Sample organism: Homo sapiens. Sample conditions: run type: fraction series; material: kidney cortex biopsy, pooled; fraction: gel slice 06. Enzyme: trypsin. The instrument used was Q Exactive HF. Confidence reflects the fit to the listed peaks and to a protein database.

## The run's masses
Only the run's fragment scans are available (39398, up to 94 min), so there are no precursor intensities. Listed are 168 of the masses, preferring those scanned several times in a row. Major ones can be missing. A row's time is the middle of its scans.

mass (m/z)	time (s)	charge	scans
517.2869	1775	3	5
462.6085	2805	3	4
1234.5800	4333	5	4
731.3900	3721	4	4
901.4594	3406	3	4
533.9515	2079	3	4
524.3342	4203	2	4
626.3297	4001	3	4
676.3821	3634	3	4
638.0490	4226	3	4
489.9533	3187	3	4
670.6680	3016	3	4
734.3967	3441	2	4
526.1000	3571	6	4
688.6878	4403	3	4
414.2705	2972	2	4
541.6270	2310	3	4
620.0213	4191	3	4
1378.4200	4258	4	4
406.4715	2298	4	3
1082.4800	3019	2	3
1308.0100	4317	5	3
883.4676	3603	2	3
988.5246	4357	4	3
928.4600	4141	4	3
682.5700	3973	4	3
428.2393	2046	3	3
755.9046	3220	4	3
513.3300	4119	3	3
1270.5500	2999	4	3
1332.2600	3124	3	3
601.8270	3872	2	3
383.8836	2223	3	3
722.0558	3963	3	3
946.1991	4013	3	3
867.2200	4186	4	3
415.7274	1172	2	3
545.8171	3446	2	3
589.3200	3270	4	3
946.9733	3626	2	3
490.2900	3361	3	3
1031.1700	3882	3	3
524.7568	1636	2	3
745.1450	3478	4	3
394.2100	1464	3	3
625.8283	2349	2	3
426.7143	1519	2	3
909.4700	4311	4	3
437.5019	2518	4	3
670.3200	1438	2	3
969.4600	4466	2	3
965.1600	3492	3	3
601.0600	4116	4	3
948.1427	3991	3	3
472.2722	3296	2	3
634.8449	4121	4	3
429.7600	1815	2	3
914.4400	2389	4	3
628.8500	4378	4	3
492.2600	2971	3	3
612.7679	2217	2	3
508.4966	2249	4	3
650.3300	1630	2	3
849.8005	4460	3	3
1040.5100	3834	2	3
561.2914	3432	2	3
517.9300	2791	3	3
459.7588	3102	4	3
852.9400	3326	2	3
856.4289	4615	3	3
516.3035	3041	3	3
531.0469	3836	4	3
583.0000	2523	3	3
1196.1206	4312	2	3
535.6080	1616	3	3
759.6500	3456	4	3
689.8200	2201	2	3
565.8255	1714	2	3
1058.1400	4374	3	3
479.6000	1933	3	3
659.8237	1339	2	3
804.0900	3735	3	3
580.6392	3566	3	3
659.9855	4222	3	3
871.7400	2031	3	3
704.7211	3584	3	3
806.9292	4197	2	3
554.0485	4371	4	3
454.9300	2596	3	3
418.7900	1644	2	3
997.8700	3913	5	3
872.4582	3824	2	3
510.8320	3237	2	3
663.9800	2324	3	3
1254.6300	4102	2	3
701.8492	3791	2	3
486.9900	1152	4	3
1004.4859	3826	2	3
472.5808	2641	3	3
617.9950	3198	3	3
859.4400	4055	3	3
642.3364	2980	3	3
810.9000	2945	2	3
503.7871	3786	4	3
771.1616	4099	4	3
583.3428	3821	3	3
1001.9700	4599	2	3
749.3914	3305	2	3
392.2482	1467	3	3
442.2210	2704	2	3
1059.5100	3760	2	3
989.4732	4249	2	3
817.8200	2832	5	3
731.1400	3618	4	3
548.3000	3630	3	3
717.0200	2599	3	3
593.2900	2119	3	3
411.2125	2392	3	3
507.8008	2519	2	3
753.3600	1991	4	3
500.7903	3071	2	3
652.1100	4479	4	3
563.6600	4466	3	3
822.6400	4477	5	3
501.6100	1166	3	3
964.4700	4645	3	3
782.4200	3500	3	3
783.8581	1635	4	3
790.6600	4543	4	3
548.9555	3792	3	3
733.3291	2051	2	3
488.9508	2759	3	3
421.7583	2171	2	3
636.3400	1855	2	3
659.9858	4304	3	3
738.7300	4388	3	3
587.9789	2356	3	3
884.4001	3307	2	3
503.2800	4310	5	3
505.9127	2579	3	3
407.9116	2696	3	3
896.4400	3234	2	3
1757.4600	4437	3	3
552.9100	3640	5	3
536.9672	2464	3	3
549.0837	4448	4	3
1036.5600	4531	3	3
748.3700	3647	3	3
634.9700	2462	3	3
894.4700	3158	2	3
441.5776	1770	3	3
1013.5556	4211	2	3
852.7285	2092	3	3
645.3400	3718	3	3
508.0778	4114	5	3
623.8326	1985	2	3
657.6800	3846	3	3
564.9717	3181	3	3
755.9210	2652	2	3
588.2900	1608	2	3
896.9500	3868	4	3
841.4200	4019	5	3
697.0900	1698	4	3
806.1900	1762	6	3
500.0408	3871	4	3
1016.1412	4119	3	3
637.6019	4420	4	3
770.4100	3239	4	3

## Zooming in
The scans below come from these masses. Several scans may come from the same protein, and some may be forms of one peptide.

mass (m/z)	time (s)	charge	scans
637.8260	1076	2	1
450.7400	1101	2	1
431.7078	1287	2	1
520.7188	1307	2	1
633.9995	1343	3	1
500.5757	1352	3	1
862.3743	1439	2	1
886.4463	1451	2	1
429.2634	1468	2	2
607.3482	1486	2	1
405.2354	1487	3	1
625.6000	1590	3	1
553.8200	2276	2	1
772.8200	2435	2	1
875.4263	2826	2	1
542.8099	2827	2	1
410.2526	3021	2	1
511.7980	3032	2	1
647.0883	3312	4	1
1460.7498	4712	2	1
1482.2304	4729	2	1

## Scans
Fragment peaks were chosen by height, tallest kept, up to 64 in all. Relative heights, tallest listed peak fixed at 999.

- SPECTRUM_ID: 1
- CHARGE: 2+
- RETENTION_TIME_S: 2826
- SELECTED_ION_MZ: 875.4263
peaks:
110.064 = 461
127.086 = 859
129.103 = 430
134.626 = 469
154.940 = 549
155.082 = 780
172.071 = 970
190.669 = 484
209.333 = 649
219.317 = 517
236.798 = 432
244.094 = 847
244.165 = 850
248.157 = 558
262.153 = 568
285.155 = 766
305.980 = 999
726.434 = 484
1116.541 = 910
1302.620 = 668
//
Sequences that fit:
1) GNLYWTDWNREAPK (strong)
Source protein: Nidogen-2 (NID2, Q14112)
Annotated peaks:
y1-H2O	129.10
b2	172.07
y2	244.17
b3	285.16
y9	1116.54
y10	1302.62

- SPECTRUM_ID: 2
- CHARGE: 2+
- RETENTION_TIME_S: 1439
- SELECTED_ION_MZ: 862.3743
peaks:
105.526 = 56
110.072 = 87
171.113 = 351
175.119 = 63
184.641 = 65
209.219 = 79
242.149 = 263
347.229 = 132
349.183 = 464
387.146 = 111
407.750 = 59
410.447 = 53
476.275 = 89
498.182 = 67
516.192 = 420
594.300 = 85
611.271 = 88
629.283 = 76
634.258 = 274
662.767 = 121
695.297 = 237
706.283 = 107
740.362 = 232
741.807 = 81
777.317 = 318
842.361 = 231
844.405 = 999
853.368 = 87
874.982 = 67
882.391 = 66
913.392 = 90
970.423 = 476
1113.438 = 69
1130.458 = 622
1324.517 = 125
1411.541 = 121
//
Sequences that fit:
1) VAAASGHC(cam)GAFSGSDSSR (very strong)
Source protein: Constitutive coactivator of PPAR-gamma-like protein 1 (FAM120A, Q9NZB2)
Annotated peaks:
immonium H	110.07
b2	171.11
y1	175.12
b3	242.15
y3	349.18
b7	594.30
y12(2+)	634.26
y13(2+)	662.77
y7	695.30
y14(2+)	706.28
y15(2+)	741.81
y16(2+)	777.32
y8	842.36
precursor-H2O(2+)	853.37
b10	882.39
y9	913.39
y10	970.42
y11-NH3	1113.44
y11	1130.46
y13	1324.52
y14	1411.54

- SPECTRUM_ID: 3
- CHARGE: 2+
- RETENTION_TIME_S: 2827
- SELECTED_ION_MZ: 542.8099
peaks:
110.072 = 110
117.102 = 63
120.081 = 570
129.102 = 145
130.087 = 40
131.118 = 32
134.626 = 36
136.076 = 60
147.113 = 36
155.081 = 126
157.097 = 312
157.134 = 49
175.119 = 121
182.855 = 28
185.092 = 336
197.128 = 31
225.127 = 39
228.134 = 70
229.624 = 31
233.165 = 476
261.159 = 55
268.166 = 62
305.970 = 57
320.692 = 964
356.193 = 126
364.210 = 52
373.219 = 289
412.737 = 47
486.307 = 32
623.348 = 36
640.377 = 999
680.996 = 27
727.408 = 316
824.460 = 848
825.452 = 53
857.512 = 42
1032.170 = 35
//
Sequences that fit:
1) LFPSPGLPTR (very strong)
Source protein: Patatin-like phospholipase domain-containing protein 6 (PNPLA6, Q8IY17)
Annotated peaks:
immonium F	120.08
internal-PG	155.08
internal-PS-CO	157.10
y1	175.12
internal-PS	185.09
a2	233.17
b2	261.16
internal-PGL	268.17
y6(2+)	320.69
y3-NH3	356.19
y7(2+)	364.21
y3	373.22
y8(2+)	412.74
y4	486.31
y6-NH3	623.35
y6	640.38
y7	727.41
y8	824.46

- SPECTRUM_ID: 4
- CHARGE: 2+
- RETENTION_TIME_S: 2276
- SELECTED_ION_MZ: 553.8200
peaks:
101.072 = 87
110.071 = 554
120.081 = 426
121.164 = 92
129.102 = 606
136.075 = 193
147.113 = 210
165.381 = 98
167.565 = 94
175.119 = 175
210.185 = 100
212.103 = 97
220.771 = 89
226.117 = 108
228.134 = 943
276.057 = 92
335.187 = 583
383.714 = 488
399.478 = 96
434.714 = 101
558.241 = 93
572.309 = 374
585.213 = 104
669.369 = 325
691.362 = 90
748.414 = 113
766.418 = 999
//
Sequences that fit:
1) INIPPPSVNR (strong)
Source protein: Vigilin (HDLBP, Q00341)
Annotated peaks:
y1	175.12
b2	228.13
y6(2+)	335.19
y7(2+)	383.71
y5	572.31
y6	669.37
y7-H2O	748.41
y7	766.42

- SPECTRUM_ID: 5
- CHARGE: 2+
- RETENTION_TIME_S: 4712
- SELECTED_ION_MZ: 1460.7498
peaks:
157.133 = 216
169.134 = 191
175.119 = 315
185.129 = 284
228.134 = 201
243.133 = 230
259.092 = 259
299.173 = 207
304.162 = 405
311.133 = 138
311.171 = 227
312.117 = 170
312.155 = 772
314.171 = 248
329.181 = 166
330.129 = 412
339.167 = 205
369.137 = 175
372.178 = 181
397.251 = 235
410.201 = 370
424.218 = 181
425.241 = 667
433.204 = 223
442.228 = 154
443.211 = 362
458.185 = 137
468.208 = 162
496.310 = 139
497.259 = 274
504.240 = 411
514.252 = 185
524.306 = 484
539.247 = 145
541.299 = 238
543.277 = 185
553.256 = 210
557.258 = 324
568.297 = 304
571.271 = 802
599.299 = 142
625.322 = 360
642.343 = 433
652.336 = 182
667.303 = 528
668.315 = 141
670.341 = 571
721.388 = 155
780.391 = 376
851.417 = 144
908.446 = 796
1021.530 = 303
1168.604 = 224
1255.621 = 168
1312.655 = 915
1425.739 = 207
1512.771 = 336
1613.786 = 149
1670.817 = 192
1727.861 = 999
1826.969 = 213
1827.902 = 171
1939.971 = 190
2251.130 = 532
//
Sequences that fit:
1) ALEEAGVPVDLVGGTSIGSFIGALYAEER (very strong)
Source protein: Patatin-like phospholipase domain-containing protein 6 (PNPLA6, Q8IY17)
Annotated peaks:
a2	157.13
y1	175.12
b2	185.13
internal-AGV	228.13
internal-LE	243.13
internal-EE	259.09
y2	304.16
internal-EEA-H2O	312.12
internal-PVD	312.16
b3	314.17
internal-EEA	330.13
internal-LEE	372.18
internal-PVDL	425.24
y3	433.20
b4	443.21
y4	504.24
b5	514.25
internal-PVDLV	524.31
a6	543.28
b6-H2O	553.26
b6	571.27
a7	642.34
b7-H2O	652.34
y5	667.30
b7	670.34
y6	780.39
y7	851.42
y8	908.45
y9	1021.53
y10	1168.60
y11	1255.62
y12	1312.66
y13	1425.74
y14	1512.77
y17	1727.86

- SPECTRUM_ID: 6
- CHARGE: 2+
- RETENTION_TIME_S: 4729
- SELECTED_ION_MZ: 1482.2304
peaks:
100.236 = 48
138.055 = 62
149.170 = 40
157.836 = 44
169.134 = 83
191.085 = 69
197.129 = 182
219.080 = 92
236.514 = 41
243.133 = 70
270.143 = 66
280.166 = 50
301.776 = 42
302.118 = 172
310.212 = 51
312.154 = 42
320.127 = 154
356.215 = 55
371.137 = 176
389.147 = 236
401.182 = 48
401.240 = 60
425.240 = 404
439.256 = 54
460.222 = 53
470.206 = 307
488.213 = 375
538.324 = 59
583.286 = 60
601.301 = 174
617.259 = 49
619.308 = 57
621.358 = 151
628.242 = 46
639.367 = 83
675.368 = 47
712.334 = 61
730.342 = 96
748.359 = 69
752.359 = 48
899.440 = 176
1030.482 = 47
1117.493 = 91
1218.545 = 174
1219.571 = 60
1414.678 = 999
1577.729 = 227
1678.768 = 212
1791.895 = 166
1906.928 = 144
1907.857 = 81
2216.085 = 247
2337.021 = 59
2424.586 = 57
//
Sequences that fit:
1) SMTSVLEPVLDLTYPVTSMFTGSAFNR (very strong)
Source protein: Patatin-like phospholipase domain-containing protein 6 (PNPLA6, Q8IY17)
Annotated peaks:
internal-PV-CO	169.13
a2	191.09
internal-PV	197.13
b2	219.08
internal-LE	243.13
b3-H2O	302.12
internal-PVL	310.21
b3	320.13
b4-H2O	389.15
internal-TSVL	401.24
internal-PVLD	425.24
internal-VLEP	439.26
b5-H2O	488.21
internal-PVLDL	538.32
b6-H2O	601.30
b6	619.31
internal-PVLDLT	639.37
b7-H2O	730.34
b7	748.36
y7	752.36
y8	899.44
y9	1030.48
y10	1117.49
y11	1218.55
y13	1414.68
y14	1577.73
y15	1678.77
y16	1791.90
y17	1906.93
y20	2216.09

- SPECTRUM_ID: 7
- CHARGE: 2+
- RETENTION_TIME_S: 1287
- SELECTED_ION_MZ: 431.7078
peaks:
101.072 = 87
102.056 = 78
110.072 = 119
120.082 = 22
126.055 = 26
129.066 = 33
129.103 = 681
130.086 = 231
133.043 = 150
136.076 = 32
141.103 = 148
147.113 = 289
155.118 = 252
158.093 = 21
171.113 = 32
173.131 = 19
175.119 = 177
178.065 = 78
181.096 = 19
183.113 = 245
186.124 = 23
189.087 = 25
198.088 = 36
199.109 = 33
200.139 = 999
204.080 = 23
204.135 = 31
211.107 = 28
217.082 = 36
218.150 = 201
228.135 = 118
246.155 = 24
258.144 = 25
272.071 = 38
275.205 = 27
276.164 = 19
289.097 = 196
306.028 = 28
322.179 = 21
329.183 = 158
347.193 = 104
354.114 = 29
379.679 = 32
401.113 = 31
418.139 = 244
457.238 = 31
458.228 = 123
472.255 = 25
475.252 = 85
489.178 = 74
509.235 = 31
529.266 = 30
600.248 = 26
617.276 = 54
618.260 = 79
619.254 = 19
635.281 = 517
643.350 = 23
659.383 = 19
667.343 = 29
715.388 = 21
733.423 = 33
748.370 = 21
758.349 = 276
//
Sequences that fit:
1) NIC(cam)QEAK (very strong)
Source protein: Clustered mitochondria protein homolog (CLUH, O75153)
Annotated peaks:
immonium Q	101.07
immonium E	102.06
y1-H2O	129.10
y1-NH3	130.09
immonium C(cam)	133.04
y1	147.11
a2	200.14
b2-NH3	211.11
y2	218.15
b2	228.14
internal-C(cam)Q	289.10
y3-H2O	329.18
y3	347.19
internal-C(cam)QE	418.14
y4-H2O	457.24
y4-NH3	458.23
y4	475.25
internal-C(cam)QEA	489.18
y5-H2O	617.28
y5-NH3	618.26
y5	635.28
y6	748.37

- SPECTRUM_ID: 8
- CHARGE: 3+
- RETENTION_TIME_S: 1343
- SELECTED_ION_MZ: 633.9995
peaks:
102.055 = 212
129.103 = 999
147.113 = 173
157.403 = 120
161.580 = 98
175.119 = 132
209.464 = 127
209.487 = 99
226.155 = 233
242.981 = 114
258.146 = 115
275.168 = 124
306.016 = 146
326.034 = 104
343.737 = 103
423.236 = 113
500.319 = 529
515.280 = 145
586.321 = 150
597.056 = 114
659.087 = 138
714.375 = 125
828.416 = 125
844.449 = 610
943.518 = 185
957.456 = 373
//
Sequences that fit:
1) KSAVEAQNEVTENPKQK (very strong)
Source protein: Leucine-rich repeat flightless-interacting protein 1 (LRRFIP1, Q32MZ4)
Annotated peaks:
immonium E	102.06
y1-H2O	129.10
y1	147.11
internal-PK	226.16
b5(2+)	258.15
y2	275.17
y4	500.32
b5	515.28
b6	586.32
b7	714.38
b8	828.42
y7	844.45
y8	943.52
b9	957.46

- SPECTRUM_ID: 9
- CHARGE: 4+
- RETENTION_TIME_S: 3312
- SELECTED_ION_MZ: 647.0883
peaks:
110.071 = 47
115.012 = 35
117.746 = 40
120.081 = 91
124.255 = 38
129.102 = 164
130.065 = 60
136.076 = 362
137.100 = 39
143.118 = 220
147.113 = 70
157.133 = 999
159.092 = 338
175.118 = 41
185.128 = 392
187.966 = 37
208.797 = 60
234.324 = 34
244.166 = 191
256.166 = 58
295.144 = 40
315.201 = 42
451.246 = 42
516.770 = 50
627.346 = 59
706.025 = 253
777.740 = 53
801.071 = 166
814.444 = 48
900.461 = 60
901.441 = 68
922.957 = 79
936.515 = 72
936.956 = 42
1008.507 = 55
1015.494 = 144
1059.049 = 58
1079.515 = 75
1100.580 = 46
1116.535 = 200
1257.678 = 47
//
Sequences that fit:
1) AIAVDPIRGNLYWTDWNREAPK (strong)
Source protein: Nidogen-2 (NID2, Q14112)
Annotated peaks:
y1-H2O	129.10
immonium Y	136.08
y1	147.11
a2	157.13
immonium W	159.09
b2	185.13
y2	244.17
b3	256.17
y3	315.20
y17(3+)	706.03
y20(3+)	801.07
y7	900.46
y8	1015.49
y9	1116.54

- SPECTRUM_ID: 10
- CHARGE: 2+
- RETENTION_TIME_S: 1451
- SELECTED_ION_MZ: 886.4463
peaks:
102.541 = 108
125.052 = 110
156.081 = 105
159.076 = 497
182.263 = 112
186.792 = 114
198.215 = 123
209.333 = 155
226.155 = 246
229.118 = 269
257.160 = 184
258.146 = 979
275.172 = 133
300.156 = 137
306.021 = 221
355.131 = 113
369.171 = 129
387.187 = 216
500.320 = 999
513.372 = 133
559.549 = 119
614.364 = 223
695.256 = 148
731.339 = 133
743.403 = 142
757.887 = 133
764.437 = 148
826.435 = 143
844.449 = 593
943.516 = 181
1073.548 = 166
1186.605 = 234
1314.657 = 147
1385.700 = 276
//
Compared with scan 8, the neutral mass is about 128.10 Da lighter. The peaks in common include that scan's y2, y4, y7 and y8. Shifted by that mass: scan 8's b5 to 387.19 (b4 here).
Sequences that fit:
1) SAVEAQNEVTENPKQK (very strong)
Source protein: Leucine-rich repeat flightless-interacting protein 1 (LRRFIP1, Q32MZ4)
Annotated peaks:
b2	159.08
internal-PK	226.16
internal-VE	229.12
y2-H2O	257.16
b3	258.15
y2	275.17
internal-AVE	300.16
b4-H2O	369.17
b4	387.19
y4	500.32
y5	614.36
y6	743.40
y13(2+)	757.89
y7-H2O	826.44
y7	844.45
y8	943.52
y10	1186.61
y11	1314.66
y12	1385.70

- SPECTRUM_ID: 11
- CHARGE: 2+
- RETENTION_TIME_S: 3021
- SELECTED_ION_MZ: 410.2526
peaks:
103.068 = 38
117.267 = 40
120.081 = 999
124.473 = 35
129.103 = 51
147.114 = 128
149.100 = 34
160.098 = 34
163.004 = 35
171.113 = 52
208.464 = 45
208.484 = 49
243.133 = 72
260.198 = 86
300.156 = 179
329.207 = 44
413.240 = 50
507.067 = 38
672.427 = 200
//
Sequences that fit:
1) LEGLFLK (strong)
Source protein: Zinc finger protein 148 (ZNF148, Q9UQR1)
Annotated peaks:
immonium F	120.08
y1-H2O	129.10
y1	147.11
internal-GL	171.11
b2	243.13
y2	260.20
b3	300.16
b4	413.24

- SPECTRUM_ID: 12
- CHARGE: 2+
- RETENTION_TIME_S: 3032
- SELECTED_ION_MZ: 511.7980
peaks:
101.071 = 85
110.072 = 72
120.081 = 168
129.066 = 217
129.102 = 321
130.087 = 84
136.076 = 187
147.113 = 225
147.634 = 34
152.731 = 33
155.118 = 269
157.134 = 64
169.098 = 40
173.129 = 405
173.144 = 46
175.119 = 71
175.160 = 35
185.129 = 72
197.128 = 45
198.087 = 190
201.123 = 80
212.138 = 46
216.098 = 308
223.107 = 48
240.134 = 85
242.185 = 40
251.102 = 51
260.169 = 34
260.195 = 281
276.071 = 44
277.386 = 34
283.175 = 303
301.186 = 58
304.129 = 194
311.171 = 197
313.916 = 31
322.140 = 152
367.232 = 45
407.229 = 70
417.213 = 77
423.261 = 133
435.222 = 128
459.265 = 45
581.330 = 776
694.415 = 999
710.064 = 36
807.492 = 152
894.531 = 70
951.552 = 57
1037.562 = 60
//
Sequences that fit:
1) AGSILASYLK (very strong)
Source protein: Sodium/mannose cotransporter SLC5A10 (SLC5A10, A0PJK1)
Annotated peaks:
a2	101.07
b2	129.07
y1-H2O	129.10
y1-NH3	130.09
immonium Y	136.08
y1	147.11
internal-LA-CO	157.13
internal-SI-CO	173.13
internal-LA	185.13
b3-H2O	198.09
internal-SI	201.12
b3	216.10
internal-SY-CO	223.11
y2-H2O	242.19
internal-SY	251.10
y2	260.20
internal-ASY-H2O	304.13
b4-H2O	311.17
internal-ASY	322.14
y3	423.26
internal-LASY	435.22
y5	581.33
y6	694.42
y7	807.49
y8	894.53
y9	951.55

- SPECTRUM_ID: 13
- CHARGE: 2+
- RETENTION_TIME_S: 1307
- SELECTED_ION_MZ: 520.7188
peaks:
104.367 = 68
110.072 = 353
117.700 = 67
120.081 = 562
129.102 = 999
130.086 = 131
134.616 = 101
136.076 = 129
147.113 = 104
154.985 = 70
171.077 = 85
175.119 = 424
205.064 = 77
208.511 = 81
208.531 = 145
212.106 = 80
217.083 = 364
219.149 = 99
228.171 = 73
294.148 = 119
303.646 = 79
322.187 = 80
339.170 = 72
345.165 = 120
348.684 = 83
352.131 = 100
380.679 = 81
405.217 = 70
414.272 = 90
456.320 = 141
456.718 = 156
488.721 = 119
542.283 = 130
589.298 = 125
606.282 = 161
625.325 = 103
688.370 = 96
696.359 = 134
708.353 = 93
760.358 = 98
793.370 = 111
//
Sequences that fit:
1) TDAM(ox)HM(ox)FR (strong)
Source protein: Sodium/mannose cotransporter SLC5A10 (SLC5A10, A0PJK1)
Annotated peaks:
immonium H	110.07
immonium F	120.08
y1	175.12
b2	217.08
y4(2+)	303.65
y2	322.19
precursor-CH4SO(2+)	488.72
y4-CH4SO	542.28
y4	606.28
y6-CH4SO	760.36

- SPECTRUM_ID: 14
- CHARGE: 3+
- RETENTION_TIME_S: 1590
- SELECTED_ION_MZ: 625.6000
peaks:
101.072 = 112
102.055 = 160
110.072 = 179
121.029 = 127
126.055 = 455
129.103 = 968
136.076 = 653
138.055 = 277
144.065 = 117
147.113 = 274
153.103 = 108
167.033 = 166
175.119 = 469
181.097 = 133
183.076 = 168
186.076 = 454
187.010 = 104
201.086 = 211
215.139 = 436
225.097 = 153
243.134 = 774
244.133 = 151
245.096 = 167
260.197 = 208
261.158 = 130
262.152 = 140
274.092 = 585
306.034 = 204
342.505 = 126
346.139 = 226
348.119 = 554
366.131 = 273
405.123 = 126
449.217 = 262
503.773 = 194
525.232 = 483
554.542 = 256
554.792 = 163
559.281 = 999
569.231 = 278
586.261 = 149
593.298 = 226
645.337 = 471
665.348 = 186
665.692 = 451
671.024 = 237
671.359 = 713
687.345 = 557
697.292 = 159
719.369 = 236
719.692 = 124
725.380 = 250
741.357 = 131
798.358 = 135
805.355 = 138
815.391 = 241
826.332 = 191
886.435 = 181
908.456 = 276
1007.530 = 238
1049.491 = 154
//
Sequences that fit:
1) HSQTDQEPM(ox)C(cam)PVGMNK (very strong)
Source protein: Collagen alpha-2(IV) chain (COL4A2, P08572)
Annotated peaks:
immonium Q	101.07
immonium E	102.06
immonium H	110.07
y1-H2O	129.10
y1	147.11
b2	225.10
y2-NH3	244.13
y2	261.16
y4	449.22
y9(2+)	525.23
b5	569.23
y6	645.34
b6	697.29
b7	826.33

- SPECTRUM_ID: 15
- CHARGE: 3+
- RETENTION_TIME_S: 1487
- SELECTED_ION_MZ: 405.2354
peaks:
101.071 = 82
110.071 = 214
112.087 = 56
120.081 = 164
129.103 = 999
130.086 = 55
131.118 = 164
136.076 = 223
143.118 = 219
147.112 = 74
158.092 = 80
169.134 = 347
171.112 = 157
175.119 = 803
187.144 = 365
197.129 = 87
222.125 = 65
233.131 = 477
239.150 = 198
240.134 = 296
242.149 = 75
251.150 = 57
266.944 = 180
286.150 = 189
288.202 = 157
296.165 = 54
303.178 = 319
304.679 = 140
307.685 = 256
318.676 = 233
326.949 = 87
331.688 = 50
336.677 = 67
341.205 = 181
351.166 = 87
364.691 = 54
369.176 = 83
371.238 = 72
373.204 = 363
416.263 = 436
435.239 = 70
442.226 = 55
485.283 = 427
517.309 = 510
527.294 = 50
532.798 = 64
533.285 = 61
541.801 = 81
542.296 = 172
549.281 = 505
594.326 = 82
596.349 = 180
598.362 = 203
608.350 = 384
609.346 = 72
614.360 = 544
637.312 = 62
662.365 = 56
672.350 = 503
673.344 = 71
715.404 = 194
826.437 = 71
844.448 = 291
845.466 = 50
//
Sequences that fit:
1) IQKETPTLQR (very strong)
Source protein: Patatin-like phospholipase domain-containing protein 6 (PNPLA6, Q8IY17)
Annotated peaks:
immonium Q	101.07
immonium R-NH3	112.09
y1-NH3	158.09
y1	175.12
b2	242.15
y2-NH3	286.15
y2	303.18
y5(2+)	307.69
y3	416.26
y4	517.31
y9-H2O(2+)	541.80
y9-NH3(2+)	542.30
y5-H2O	596.35
y5	614.36
y6	715.40
y7-H2O	826.44
y7	844.45

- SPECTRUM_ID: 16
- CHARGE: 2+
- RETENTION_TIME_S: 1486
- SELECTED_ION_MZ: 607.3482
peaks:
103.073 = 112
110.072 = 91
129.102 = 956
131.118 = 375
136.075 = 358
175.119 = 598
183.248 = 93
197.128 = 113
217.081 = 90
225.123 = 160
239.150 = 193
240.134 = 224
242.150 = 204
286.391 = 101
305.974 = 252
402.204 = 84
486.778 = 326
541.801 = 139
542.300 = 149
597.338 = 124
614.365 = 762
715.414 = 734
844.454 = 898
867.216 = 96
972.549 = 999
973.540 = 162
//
The same neutral mass as scan 15, in a different charge state and at about the same time. Shared peaks include scan 15's b2, y1, y5, y6 and y7.
Sequences that fit:
1) IQKETPTLQR (very strong)
Source protein: Patatin-like phospholipase domain-containing protein 6 (PNPLA6, Q8IY17)
Annotated peaks:
y1	175.12
b2-NH3	225.12
b2	242.15
y8(2+)	486.78
y9-H2O(2+)	541.80
y9-NH3(2+)	542.30
y5-NH3	597.34
y5	614.37
y6	715.41
y7	844.45
y8	972.55

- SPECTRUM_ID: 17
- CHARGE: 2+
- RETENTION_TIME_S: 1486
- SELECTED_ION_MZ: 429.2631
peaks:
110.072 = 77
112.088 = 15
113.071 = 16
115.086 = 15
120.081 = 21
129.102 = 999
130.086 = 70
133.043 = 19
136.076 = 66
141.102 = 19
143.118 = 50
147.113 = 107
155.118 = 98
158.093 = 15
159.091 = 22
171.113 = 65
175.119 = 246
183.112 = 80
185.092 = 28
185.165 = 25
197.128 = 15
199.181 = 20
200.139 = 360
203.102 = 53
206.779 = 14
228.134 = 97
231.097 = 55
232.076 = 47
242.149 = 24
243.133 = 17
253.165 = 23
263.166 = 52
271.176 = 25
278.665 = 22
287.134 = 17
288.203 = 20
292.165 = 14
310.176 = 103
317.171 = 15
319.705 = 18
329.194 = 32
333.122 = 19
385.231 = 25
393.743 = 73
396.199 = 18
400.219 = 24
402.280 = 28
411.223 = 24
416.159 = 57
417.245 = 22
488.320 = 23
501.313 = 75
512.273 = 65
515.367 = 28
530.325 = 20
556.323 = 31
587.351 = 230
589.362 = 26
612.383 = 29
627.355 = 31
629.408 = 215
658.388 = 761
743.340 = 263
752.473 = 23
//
Sequences that fit:
1) AKAGLLER (very strong)
Source protein: Vigilin (HDLBP, Q00341)
Annotated peaks:
immonium R-NH3	112.09
y1-NH3	158.09
y1	175.12
b2-NH3	183.11
b2	200.14
internal-AGL	242.15
b3-H2O	253.17
b3	271.18
y2-NH3	287.13
y7-NH3(2+)	385.23
y7(2+)	393.74
y3-NH3	400.22
y3	417.25
y4	530.33
y5	587.35
y6	658.39

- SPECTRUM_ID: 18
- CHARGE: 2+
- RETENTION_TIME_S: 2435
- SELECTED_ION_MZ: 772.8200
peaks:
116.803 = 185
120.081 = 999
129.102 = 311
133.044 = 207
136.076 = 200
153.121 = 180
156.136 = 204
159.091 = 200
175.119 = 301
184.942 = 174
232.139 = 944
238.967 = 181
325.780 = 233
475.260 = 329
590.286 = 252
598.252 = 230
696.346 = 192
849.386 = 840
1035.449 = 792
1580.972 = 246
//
Sequences that fit:
1) SDFC(cam)WC(cam)VDKDGR (very strong)
Source protein: Nidogen-2 (NID2, Q14112)
Annotated peaks:
immonium F	120.08
immonium C(cam)	133.04
immonium W	159.09
y1	175.12
y2	232.14
y4	475.26
y5	590.29
y9(2+)	598.25
y7	849.39

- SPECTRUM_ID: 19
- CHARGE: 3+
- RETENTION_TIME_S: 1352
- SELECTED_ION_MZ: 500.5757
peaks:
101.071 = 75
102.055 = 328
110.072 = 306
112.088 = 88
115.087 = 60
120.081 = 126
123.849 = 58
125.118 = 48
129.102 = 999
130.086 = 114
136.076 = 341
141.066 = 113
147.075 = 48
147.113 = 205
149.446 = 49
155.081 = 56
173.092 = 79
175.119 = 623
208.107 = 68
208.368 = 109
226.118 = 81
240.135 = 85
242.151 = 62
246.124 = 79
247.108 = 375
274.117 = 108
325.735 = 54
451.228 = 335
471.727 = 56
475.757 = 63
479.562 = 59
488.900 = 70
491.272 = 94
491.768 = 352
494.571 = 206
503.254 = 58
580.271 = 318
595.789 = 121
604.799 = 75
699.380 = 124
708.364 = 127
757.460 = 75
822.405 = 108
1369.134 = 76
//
Sequences that fit:
1) QYEEKNKEFER (very strong)
Source protein: Leucine-rich repeat flightless-interacting protein 1 (LRRFIP1, Q32MZ4)
Annotated peaks:
a1	101.07
immonium E	102.06
immonium R-NH3	112.09
immonium F	120.08
immonium Y	136.08
y1	175.12
y3(2+)	226.12
b2-H2O	274.12
y3	451.23
y7(2+)	475.76
precursor-H2O(3+)	494.57
y4	580.27
y9-H2O(2+)	595.79
y9(2+)	604.80
y5	708.36
y6	822.41

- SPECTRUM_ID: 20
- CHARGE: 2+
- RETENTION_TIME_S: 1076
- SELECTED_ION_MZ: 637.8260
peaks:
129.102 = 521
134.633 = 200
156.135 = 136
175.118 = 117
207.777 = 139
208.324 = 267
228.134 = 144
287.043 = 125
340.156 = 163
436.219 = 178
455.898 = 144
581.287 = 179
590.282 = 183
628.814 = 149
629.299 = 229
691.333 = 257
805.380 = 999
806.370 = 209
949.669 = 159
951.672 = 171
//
Sequences that fit:
1) INNKNTAESQR (very strong)
Source protein: CCAAT/enhancer-binding protein zeta (CEBPZ, Q03701)
Annotated peaks:
y1	175.12
b2	228.13
y10(2+)	581.29
y5	590.28
precursor-H2O(2+)	628.81
y6	691.33
y7	805.38

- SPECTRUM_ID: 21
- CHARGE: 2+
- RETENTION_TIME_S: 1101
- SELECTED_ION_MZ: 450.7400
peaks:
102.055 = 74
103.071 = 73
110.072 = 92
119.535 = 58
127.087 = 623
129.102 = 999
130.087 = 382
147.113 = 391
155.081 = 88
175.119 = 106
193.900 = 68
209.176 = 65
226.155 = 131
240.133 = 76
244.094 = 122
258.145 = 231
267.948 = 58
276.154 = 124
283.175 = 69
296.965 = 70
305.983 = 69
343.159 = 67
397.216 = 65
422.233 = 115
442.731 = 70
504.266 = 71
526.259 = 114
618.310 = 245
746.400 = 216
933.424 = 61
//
Sequences that fit:
1) GPKNEVEK (strong)
Source protein: Vigilin (HDLBP, Q00341)
Annotated peaks:
immonium E	102.06
a2	127.09
y1-H2O	129.10
y1-NH3	130.09
y1	147.11
b2	155.08
internal-PK	226.16
internal-NE	244.09
y2-H2O	258.15
y2	276.15
b3	283.18
internal-NEV	343.16
b4	397.22
y7(2+)	422.23
y4	504.27
b5	526.26
y5	618.31
y6	746.40

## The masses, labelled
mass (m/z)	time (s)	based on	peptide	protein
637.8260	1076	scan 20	INNKNTAESQR	CEBPZ
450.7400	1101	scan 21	GPKNEVEK	HDLBP
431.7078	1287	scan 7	NIC(cam)QEAK	CLUH
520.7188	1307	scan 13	TDAM(ox)HM(ox)FR	SLC5A10
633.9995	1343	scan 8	KSAVEAQNEVTENPKQK	LRRFIP1
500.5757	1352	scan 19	QYEEKNKEFER	LRRFIP1
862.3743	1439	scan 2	VAAASGHC(cam)GAFSGSDSSR	FAM120A
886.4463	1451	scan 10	SAVEAQNEVTENPKQK	LRRFIP1
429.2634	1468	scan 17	AKAGLLER	HDLBP
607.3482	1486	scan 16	IQKETPTLQR	PNPLA6
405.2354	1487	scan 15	IQKETPTLQR	PNPLA6
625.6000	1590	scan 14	HSQTDQEPM(ox)C(cam)PVGMNK	COL4A2
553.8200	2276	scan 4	INIPPPSVNR	HDLBP
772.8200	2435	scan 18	SDFC(cam)WC(cam)VDKDGR	NID2
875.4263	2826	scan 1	GNLYWTDWNREAPK	NID2
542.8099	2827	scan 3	LFPSPGLPTR	PNPLA6
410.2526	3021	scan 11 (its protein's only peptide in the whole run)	LEGLFLK	ZNF148 (rests on one peptide)
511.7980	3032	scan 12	AGSILASYLK	SLC5A10
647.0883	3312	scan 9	AIAVDPIRGNLYWTDWNREAPK	NID2
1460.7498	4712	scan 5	ALEEAGVPVDLVGGTSIGSFIGALYAEER	PNPLA6
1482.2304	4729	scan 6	SMTSVLEPVLDLTYPVTSMFTGSAFNR	PNPLA6

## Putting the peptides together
- Scans 1, 9 and 18: 3 peptides of Nidogen-2 (NID2, Q14112). These scans cover residues 1058-1069 and 1233-1254 of its 1375 residues.
- Scans 3, 5, 6, 15 and 16: 4 peptides of Patatin-like phospholipase domain-containing protein 6 (PNPLA6, Q8IY17). These scans cover residues 151-160, 351-360, 999-1027 and 1042-1068 of its 1375 residues.
- Scans 4, 17 and 21: 3 peptides of Vigilin (HDLBP, Q00341). These scans cover residues 256-265, 558-565 and 1030-1037 of its 1268 residues.
- Scans 8, 10 and 19: 3 peptides of Leucine-rich repeat flightless-interacting protein 1 (LRRFIP1, Q32MZ4). These scans cover residues 212-222 and 617-633 of its 808 residues.
- Scans 12 and 13: 2 peptides of Sodium/mannose cotransporter SLC5A10 (SLC5A10, A0PJK1). These scans cover residues 247-254 and 299-308 of its 596 residues.